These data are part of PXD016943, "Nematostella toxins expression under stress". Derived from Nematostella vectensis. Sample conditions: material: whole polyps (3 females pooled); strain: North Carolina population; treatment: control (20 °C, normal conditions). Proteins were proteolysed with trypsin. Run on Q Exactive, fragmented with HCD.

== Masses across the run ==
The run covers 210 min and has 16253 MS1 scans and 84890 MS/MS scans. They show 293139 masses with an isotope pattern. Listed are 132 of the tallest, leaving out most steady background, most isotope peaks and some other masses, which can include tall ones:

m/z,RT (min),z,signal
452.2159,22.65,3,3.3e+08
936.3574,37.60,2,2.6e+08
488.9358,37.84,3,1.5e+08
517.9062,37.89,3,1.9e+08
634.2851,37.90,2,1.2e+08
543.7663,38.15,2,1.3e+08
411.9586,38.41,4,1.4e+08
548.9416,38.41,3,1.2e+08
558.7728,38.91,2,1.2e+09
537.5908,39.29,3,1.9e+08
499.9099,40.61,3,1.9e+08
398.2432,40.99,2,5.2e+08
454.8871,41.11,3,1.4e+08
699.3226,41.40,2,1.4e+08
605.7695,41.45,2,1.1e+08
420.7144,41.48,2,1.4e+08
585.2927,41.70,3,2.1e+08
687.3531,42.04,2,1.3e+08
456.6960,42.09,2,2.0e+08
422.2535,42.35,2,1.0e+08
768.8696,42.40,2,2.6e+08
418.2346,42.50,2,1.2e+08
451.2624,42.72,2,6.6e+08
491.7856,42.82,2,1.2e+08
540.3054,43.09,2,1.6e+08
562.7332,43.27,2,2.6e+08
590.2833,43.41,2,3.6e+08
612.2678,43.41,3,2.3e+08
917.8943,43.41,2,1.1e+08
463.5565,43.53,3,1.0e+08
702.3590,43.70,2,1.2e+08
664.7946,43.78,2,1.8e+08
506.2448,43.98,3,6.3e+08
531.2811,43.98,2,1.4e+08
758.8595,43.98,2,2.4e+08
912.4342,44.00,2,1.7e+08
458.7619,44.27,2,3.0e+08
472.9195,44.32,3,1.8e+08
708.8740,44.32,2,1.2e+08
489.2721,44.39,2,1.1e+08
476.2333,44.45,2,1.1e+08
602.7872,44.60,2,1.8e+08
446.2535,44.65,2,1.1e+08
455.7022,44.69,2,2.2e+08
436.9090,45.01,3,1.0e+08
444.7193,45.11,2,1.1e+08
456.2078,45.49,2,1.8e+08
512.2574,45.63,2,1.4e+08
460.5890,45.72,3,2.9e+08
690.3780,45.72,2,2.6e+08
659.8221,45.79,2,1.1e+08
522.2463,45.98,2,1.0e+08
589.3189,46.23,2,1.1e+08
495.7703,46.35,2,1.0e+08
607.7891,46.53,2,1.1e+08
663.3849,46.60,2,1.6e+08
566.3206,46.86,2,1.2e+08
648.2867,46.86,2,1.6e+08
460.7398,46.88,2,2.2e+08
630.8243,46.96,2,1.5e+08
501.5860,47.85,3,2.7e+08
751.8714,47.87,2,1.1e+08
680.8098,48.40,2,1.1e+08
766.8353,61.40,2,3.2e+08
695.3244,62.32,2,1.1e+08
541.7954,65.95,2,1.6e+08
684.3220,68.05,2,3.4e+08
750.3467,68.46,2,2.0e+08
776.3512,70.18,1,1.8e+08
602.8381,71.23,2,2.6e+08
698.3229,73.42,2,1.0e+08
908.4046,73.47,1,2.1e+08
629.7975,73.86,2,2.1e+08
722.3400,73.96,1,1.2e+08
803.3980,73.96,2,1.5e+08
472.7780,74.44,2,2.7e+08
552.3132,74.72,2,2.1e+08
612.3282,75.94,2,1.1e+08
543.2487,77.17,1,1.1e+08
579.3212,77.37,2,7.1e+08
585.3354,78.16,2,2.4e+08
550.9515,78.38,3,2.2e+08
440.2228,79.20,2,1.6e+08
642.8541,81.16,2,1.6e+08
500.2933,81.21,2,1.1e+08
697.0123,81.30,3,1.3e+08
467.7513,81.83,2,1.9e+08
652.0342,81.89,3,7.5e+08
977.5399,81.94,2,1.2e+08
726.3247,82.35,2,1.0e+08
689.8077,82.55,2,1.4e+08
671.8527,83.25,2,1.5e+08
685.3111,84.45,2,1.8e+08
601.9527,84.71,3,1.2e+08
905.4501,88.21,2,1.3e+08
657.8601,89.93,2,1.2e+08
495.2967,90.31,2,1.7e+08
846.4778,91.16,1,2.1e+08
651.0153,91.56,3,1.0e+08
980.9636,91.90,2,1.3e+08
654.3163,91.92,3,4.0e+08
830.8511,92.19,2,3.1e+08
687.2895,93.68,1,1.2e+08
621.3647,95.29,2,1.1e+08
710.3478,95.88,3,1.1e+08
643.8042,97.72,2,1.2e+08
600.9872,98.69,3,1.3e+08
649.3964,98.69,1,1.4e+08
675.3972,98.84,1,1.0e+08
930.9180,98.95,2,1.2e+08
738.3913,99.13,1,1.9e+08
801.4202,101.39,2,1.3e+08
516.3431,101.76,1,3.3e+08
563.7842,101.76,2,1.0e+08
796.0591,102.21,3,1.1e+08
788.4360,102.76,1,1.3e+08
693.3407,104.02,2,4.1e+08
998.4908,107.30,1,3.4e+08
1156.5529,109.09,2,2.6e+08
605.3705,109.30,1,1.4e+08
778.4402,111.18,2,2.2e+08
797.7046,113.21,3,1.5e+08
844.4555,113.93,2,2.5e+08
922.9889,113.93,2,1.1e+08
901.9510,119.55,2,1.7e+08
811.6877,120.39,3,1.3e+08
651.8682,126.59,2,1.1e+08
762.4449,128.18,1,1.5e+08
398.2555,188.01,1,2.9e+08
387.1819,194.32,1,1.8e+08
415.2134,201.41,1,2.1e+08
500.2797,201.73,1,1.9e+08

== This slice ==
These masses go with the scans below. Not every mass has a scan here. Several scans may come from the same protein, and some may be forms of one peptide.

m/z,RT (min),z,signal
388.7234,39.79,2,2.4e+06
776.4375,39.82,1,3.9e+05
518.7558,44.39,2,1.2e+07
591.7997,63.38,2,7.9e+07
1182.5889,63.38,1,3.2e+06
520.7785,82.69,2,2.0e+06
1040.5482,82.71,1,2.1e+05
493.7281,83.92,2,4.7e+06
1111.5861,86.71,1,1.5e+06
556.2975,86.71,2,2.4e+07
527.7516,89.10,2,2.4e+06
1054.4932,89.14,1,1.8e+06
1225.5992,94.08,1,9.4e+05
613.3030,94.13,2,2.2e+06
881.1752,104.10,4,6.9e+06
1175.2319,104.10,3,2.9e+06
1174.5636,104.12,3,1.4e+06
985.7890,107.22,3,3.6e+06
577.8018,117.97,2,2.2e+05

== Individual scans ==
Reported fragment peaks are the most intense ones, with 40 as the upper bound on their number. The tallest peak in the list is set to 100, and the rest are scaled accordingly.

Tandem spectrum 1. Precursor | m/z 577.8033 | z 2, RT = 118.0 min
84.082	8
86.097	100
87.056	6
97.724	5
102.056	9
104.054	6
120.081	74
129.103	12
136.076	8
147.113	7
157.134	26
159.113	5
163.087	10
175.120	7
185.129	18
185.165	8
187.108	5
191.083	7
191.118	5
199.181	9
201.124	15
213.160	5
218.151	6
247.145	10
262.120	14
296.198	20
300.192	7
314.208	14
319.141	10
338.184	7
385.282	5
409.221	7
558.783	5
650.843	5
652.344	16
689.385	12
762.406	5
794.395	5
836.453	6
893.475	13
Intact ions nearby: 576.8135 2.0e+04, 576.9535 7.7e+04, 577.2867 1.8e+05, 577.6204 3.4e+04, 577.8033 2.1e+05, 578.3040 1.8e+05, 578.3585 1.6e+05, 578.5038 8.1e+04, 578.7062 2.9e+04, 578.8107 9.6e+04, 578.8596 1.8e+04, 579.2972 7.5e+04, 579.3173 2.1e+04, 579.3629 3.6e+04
Annotated peaks: 147.113: y1 +K | 218.151: y2 +A | 689.385: y7 | 836.453: y8 +F | 893.475: y9 +G | 262.120: b2 +[Carbamyl]-AF | 319.141: b3 +G | 129.103: y1-H2O | 201.124: y2-NH3 | 314.208: y3-NH3 | 87.056: a1 | 157.134: int. AI-CO | 185.129: int. AI | 84.082: immonium K-NH3 | 86.097: immonium L/I | 102.056: immonium E | 120.081: immonium F
Interpretation: [Carbamyl]-AFGFSAEAIAK - moderate, 80%
From: Calponin-homology (CH) domain-containing protein (NEMVEDRAFT_v1g200103, A7RPE4), if the peptide is right

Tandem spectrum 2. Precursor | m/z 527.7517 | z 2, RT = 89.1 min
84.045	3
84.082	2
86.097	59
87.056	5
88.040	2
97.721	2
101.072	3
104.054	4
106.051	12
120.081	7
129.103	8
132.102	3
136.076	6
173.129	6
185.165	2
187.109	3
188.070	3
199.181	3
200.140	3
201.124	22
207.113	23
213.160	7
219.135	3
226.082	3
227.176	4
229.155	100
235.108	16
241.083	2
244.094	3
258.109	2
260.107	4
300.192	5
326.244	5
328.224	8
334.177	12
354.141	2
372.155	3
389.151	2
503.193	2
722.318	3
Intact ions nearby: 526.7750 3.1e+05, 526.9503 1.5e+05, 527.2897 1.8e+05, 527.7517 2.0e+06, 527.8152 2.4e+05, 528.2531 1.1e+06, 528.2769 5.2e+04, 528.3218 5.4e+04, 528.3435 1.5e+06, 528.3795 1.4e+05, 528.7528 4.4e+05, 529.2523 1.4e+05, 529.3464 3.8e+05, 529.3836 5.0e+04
Annotated peaks: 106.051: y1 +S | 219.135: y2 +I | 235.108: b2 +SF | 334.177: b3 +V | 722.318: b6 +MQE | 88.040: y1-H2O | 201.124: y2-H2O | 207.113: a2 | 226.082: int. EN-H2O | 244.094: int. EN | 258.109: int. QE | 260.107: int. MQ | 354.141: int. QEN-H2O | 372.155: int. QEN | 389.151: int. MQE | 503.193: int. MQEN | 84.045: immonium E-H2O | 86.097: immonium L/I | 87.056: immonium N | 101.072: immonium Q | 104.054: immonium M | 120.081: immonium F
Interpretation: SFVMQENIS - very high, 98%
From: Calponin-homology (CH) domain-containing protein (NEMVEDRAFT_v1g200103, A7RPE4)

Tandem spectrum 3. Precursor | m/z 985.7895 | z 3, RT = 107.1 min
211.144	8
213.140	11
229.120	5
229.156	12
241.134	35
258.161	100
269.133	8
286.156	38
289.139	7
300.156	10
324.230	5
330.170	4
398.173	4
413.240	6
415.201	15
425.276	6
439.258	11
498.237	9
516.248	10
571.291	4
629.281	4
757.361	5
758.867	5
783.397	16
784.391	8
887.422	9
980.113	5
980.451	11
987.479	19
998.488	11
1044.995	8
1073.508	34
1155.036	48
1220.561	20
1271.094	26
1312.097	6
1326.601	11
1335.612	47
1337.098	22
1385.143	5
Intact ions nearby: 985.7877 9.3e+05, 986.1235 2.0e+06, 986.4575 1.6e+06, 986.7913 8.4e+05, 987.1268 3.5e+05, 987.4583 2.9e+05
Annotated peaks: 758.867: y13^2+ | 887.422: y15^2+ +AW | 987.479: y17^2+ +TV | 1044.995: y18^2+ +D | 1073.508: y19^2+ +G | 1155.036: y20^2+ +Y | 1220.561: y21^2+ +M | 1271.094: y22^2+ +T | 1335.612: y23^2+ +E | 1385.143: y24^2+ +V | 286.156: b2 +WV | 415.201: b3 +E | 516.248: b4 +T | 1326.601: y23-H2O^2+ | 498.237: b4-H2O | 629.281: b5-H2O | 258.161: a2 | 980.113: precursor-NH3^3+ | 229.120: int. VE | 330.170: int. VET | 980.451: precursor-NH3^3+ 13C
Interpretation: WVETMYGDTVAWGEERPNQRPGETF - high, 90%
From: Calponin-homology (CH) domain-containing protein (NEMVEDRAFT_v1g200103, A7RPE4)

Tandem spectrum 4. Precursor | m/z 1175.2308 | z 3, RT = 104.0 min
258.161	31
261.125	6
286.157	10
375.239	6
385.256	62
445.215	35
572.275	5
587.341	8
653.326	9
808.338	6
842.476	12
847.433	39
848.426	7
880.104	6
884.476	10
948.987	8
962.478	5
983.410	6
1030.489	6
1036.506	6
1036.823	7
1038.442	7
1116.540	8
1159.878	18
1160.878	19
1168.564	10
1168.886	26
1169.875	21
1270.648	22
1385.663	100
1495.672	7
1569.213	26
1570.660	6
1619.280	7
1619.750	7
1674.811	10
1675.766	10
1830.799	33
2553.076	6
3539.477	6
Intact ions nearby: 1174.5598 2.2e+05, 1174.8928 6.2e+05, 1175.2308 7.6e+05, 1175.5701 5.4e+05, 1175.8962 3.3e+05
Annotated peaks: 385.256: y3 +PLR | 962.478: y8 | 884.476: y15^2+ | 948.987: y16^2+ +E | 1270.648: y22^2+ | 286.157: b2 +WV | 1569.213: b27^2+ | 1495.672: b26-H2O^2+ | 258.161: a2 | 1168.564: precursor-H2O^3+ | 1168.886: precursor-NH3^3+
Interpretation: WVETMYGDTVAWGEERPNQRPGETFAEPLR at M+2 - low, 60%
From: Calponin-homology (CH) domain-containing protein (NEMVEDRAFT_v1g200103, A7RPE4), if the peptide is right

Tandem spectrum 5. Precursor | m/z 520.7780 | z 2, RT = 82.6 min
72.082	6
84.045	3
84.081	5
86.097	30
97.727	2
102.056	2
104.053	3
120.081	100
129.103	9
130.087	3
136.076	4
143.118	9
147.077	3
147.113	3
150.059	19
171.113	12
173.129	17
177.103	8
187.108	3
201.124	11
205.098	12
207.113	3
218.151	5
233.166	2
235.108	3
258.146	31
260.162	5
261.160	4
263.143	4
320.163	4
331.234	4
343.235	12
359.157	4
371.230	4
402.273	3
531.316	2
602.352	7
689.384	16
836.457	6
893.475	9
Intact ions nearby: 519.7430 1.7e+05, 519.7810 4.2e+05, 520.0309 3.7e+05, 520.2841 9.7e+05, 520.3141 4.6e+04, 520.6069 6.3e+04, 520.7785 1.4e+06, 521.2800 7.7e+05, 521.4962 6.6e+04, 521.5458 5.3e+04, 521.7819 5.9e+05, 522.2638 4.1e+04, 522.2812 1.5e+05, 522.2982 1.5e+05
Annotated peaks: 147.113: y1 +K | 218.151: y2 +A | 331.234: y3 +I | 402.273: y4 +A | 531.316: y5 +E | 602.352: y6 +A | 689.384: y7 +S | 836.457: y8 +F | 893.475: y9 +G | 205.098: b2 +FG | 129.103: y1-H2O | 130.087: y1-NH3 | 201.124: y2-NH3 | 177.103: a2 | 207.113: int. FS-CO | 235.108: int. FS | 359.157: int. SAEA | 84.045: immonium E-H2O | 84.081: immonium K-NH3 | 86.097: immonium L/I | 102.056: immonium E | 120.081: immonium F
Interpretation: FGFSAEAIAK - very high, 99%
From: Calponin-homology (CH) domain-containing protein (NEMVEDRAFT_v1g200103, A7RPE4)

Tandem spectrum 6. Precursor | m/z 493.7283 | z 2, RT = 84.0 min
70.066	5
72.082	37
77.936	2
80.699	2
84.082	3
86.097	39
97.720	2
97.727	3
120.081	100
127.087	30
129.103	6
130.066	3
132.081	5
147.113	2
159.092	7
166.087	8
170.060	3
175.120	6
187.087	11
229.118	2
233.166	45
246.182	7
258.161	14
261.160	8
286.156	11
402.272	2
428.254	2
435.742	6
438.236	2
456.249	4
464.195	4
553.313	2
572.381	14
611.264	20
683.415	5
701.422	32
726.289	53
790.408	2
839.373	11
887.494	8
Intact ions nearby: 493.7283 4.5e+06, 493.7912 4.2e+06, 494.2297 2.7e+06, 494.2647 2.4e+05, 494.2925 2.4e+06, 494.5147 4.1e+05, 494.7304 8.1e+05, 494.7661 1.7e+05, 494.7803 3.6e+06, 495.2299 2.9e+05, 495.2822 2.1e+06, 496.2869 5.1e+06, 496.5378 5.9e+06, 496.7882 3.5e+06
Annotated peaks: 175.120: y1 +R | 464.195: y3 +C[Carbamidomethyl]E | 611.264: y4 +F | 726.289: y5 +D | 839.373: y6 +L | 261.160: b2 +FL | 286.156: y2-H2O | 233.166: a2 | 229.118: int. LD | 86.097: immonium L/I | 120.081: immonium F
Interpretation: FLDFC[Carbamidomethyl]ER - very high, 98%
From: Calponin-homology (CH) domain-containing protein (NEMVEDRAFT_v1g200103, A7RPE4)

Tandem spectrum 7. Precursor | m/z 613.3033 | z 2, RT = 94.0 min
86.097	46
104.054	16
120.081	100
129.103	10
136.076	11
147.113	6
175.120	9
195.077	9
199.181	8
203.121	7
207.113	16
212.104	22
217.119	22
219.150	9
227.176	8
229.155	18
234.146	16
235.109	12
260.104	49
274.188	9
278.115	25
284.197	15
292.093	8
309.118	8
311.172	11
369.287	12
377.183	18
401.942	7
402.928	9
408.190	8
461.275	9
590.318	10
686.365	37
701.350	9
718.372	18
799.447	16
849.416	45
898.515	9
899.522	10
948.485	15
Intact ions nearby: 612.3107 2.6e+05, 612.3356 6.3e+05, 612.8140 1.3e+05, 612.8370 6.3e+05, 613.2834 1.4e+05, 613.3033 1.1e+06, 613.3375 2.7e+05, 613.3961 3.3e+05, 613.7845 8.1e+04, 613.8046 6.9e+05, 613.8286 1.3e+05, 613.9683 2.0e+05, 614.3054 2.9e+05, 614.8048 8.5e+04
Annotated peaks: 147.113: y1 +K | 234.146: y2 +S | 461.275: y4 +NI | 590.318: y5 +E | 718.372: y6 +Q | 849.416: y7 +M | 948.485: y8 +V | 278.115: b2 +[Carbamyl]-SF | 377.183: b3 +V | 129.103: y1-H2O | 217.119: y2-NH3 | 701.350: y6-NH3 | 260.104: b2-H2O | 86.097: immonium L/I | 104.054: immonium M | 120.081: immonium F
Interpretation: [Carbamyl]-SFVMQENISK - high, 85%
From: Calponin-homology (CH) domain-containing protein (NEMVEDRAFT_v1g200103, A7RPE4)

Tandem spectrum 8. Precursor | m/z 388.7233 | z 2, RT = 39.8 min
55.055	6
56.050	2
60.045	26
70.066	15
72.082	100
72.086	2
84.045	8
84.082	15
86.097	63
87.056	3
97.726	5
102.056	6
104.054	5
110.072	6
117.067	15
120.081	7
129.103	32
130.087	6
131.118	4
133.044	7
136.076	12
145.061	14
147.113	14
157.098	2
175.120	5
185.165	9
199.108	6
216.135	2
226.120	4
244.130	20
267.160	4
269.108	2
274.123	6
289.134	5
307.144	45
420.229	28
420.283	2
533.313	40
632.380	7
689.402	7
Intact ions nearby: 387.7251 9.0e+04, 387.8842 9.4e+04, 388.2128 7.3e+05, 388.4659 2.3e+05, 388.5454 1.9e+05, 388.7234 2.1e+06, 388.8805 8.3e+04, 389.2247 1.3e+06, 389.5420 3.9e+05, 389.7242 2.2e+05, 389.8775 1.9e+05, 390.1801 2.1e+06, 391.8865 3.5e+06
Annotated peaks: 147.113: y1 +K | 307.144: y2 +C[Carbamidomethyl] | 420.229: y3 +L | 533.313: y4 +I | 267.160: y4^2+ | 632.380: y5 +V | 689.402: y6 +G | 145.061: b2 +SG | 244.130: b3 +V | 129.103: y1-H2O | 130.087: y1-NH3 | 289.134: y2-H2O | 226.120: b3-H2O | 60.045: a1 | 117.067: a2 | 216.135: a3 | 157.098: int. GV | 274.123: int. LC[Carbamidomethyl] | 72.082: immonium V | 84.082: immonium K-NH3 | 86.097: immonium L/I | 133.044: immonium C(cam)
Interpretation: SGVILC[Carbamidomethyl]K - very high, 99%
From: Calponin-homology (CH) domain-containing protein (NEMVEDRAFT_v1g200103, A7RPE4)

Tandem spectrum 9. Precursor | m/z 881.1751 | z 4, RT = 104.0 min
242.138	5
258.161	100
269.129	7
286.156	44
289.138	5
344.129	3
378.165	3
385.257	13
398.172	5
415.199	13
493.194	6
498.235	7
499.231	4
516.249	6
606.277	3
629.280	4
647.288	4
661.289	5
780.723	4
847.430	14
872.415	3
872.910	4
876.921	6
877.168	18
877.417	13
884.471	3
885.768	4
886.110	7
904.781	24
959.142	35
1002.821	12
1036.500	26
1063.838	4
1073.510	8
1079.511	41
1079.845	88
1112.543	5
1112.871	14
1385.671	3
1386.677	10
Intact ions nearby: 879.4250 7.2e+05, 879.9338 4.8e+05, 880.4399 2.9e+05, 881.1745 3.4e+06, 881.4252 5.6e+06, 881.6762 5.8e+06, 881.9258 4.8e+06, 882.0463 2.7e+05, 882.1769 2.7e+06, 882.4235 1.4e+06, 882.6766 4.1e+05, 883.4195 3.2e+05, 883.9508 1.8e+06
Against scan 3, this peptide measures about 566.32 Da heavier. Recurring here: scan 3's b2, b3 and b4.
Annotated peaks: 385.257: y3 +PLR | 884.471: y15^2+ | 780.723: y20^3+ | 847.430: y22^3+ +TV | 885.768: y23^3+ +D | 904.781: y24^3+ +G | 959.142: y25^3+ +Y | 1002.821: y26^3+ +M | 1036.500: y27^3+ +T | 1079.511: y28^3+ +E | 1112.543: y29^3+ +V | 286.156: b2 +WV | 415.199: b3 +E | 516.249: b4 +T | 647.288: b5 +M | 498.235: b4-H2O | 629.280: b5-H2O | 258.161: a2 | 876.921: precursor-NH3^4+ | 378.165: int. ETF | 877.168: precursor-NH3^4+ 13C | 877.417: precursor-NH3^4+ 13C2 | 886.110: y23^3+ 13C | 1079.845: y28^3+ 13C | 1112.871: y29^3+ 13C
Interpretation: WVETMYGDTVAWGEERPNQRPGETFAEPLR - high, 90%
From: Calponin-homology (CH) domain-containing protein (NEMVEDRAFT_v1g200103, A7RPE4)

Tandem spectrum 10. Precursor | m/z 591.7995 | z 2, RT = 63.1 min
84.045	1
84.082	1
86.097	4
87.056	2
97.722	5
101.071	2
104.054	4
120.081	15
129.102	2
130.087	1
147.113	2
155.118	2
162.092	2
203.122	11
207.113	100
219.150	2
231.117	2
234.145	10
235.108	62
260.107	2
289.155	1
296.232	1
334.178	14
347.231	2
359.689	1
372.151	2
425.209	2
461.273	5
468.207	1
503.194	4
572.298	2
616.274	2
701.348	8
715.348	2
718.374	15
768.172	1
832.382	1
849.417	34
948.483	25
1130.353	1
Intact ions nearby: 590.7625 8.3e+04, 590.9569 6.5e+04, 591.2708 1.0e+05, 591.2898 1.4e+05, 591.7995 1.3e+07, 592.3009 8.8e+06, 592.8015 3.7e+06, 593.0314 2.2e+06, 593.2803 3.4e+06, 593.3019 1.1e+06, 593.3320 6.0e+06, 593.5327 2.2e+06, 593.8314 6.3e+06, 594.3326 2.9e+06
Compared with scan 7, this peptide measures about 43.01 Da lighter. Shared peaks include scan 7's y1, y2, y4, y6, y7 and y8. Moved by the same mass: scan 7's b2 to 235.108, b3 to 334.178.
Annotated peaks: 147.113: y1 +K | 234.145: y2 +S | 347.231: y3 +I | 461.273: y4 +N | 718.374: y6 +QE | 359.689: y6^2+ | 849.417: y7 +M | 425.209: y7^2+ | 948.483: y8 +V | 235.108: b2 +SF | 334.178: b3 +V | 129.102: y1-H2O | 130.087: y1-NH3 | 701.348: y6-NH3 | 832.382: y7-NH3 | 207.113: a2 | 203.122: int. VM-CO | 231.117: int. VM | 260.107: int. MQ | 372.151: int. QEN | 503.194: int. MQEN | 84.045: immonium E-H2O | 84.082: immonium K-NH3 | 86.097: immonium L/I | 87.056: immonium N | 101.071: immonium Q | 104.054: immonium M | 120.081: immonium F
Interpretation: SFVMQENISK - very high, 99%
From: Calponin-homology (CH) domain-containing protein (NEMVEDRAFT_v1g200103, A7RPE4)

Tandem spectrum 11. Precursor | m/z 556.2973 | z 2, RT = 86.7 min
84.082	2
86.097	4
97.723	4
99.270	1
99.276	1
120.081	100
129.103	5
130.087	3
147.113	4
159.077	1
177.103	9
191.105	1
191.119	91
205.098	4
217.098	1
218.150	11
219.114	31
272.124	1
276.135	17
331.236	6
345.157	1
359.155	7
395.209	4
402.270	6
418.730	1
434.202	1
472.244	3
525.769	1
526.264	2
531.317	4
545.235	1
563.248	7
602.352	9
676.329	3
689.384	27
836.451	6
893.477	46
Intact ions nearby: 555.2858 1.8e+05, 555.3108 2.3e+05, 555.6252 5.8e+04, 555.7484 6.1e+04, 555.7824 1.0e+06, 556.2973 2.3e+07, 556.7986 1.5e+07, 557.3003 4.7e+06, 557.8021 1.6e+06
Relative to scan 5, this peptide measures about 71.04 Da heavier. Recurring here: scan 5's y2, y3, y4, y5, y6, y7, y8 and y9. Shifted by that mass: that scan's b2 to 276.135 (b3 here).
Annotated peaks: 147.113: y1 +K | 218.150: y2 +A | 331.236: y3 +I | 402.270: y4 +A | 531.317: y5 +E | 602.352: y6 +A | 689.384: y7 +S | 836.451: y8 +F | 418.730: y8^2+ | 893.477: y9 +G | 219.114: b2 +AF | 276.135: b3 +G | 129.103: y1-H2O | 130.087: y1-NH3 | 191.119: a2 | 159.077: int. SA | 177.103: int. FG-CO | 205.098: int. FG | 272.124: int. AEA | 359.155: int. SAEA | 84.082: immonium K-NH3 | 86.097: immonium L/I | 120.081: immonium F
Interpretation: AFGFSAEAIAK - very high, 99%
From: Calponin-homology (CH) domain-containing protein (NEMVEDRAFT_v1g200103, A7RPE4)

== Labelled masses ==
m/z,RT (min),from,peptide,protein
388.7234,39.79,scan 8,SGVILC[Carbamidomethyl]K,Calponin-homology (CH) domain-containing protein (A7RPE4)
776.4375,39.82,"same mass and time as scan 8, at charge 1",SGVILC[Carbamidomethyl]K,Calponin-homology (CH) domain-containing protein (A7RPE4)
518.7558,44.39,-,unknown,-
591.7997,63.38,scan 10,SFVMQENISK,Calponin-homology (CH) domain-containing protein (A7RPE4)
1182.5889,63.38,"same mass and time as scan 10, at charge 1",SFVMQENISK,Calponin-homology (CH) domain-containing protein (A7RPE4)
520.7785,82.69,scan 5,FGFSAEAIAK,Calponin-homology (CH) domain-containing protein (A7RPE4)
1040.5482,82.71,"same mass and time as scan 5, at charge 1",FGFSAEAIAK,Calponin-homology (CH) domain-containing protein (A7RPE4)
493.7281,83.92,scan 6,FLDFC[Carbamidomethyl]ER,Calponin-homology (CH) domain-containing protein (A7RPE4)
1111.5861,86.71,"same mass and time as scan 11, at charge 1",AFGFSAEAIAK,Calponin-homology (CH) domain-containing protein (A7RPE4)
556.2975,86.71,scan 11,AFGFSAEAIAK,Calponin-homology (CH) domain-containing protein (A7RPE4)
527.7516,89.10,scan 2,SFVMQENIS,Calponin-homology (CH) domain-containing protein (A7RPE4)
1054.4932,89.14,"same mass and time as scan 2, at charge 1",SFVMQENIS,Calponin-homology (CH) domain-containing protein (A7RPE4)
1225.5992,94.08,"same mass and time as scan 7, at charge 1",[Carbamyl]-SFVMQENISK,Calponin-homology (CH) domain-containing protein (A7RPE4)
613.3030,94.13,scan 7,[Carbamyl]-SFVMQENISK,Calponin-homology (CH) domain-containing protein (A7RPE4)
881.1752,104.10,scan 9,WVETMYGDTVAWGEERPNQRPGETFAEPLR,Calponin-homology (CH) domain-containing protein (A7RPE4)
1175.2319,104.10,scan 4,WVETMYGDTVAWGEERPNQRPGETFAEPLR at M+2 (uncertain),"Calponin-homology (CH) domain-containing protein (A7RPE4), if the peptide is right"
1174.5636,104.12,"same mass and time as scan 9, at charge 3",WVETMYGDTVAWGEERPNQRPGETFAEPLR,Calponin-homology (CH) domain-containing protein (A7RPE4)
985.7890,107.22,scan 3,WVETMYGDTVAWGEERPNQRPGETF,Calponin-homology (CH) domain-containing protein (A7RPE4)
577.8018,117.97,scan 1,[Carbamyl]-AFGFSAEAIAK (uncertain),"Calponin-homology (CH) domain-containing protein (A7RPE4), if the peptide is right"

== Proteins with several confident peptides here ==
- Scans 2, 3, 5, 6, 7, 8, 9, 10 and 11: 8 peptides of Calponin-homology (CH) domain-containing protein (NEMVEDRAFT_v1g200103, A7RPE4). These scans cover residues 6-16, 32-68 and 87-103 of its 176 residues. Scans 1 and 4 may belong here too.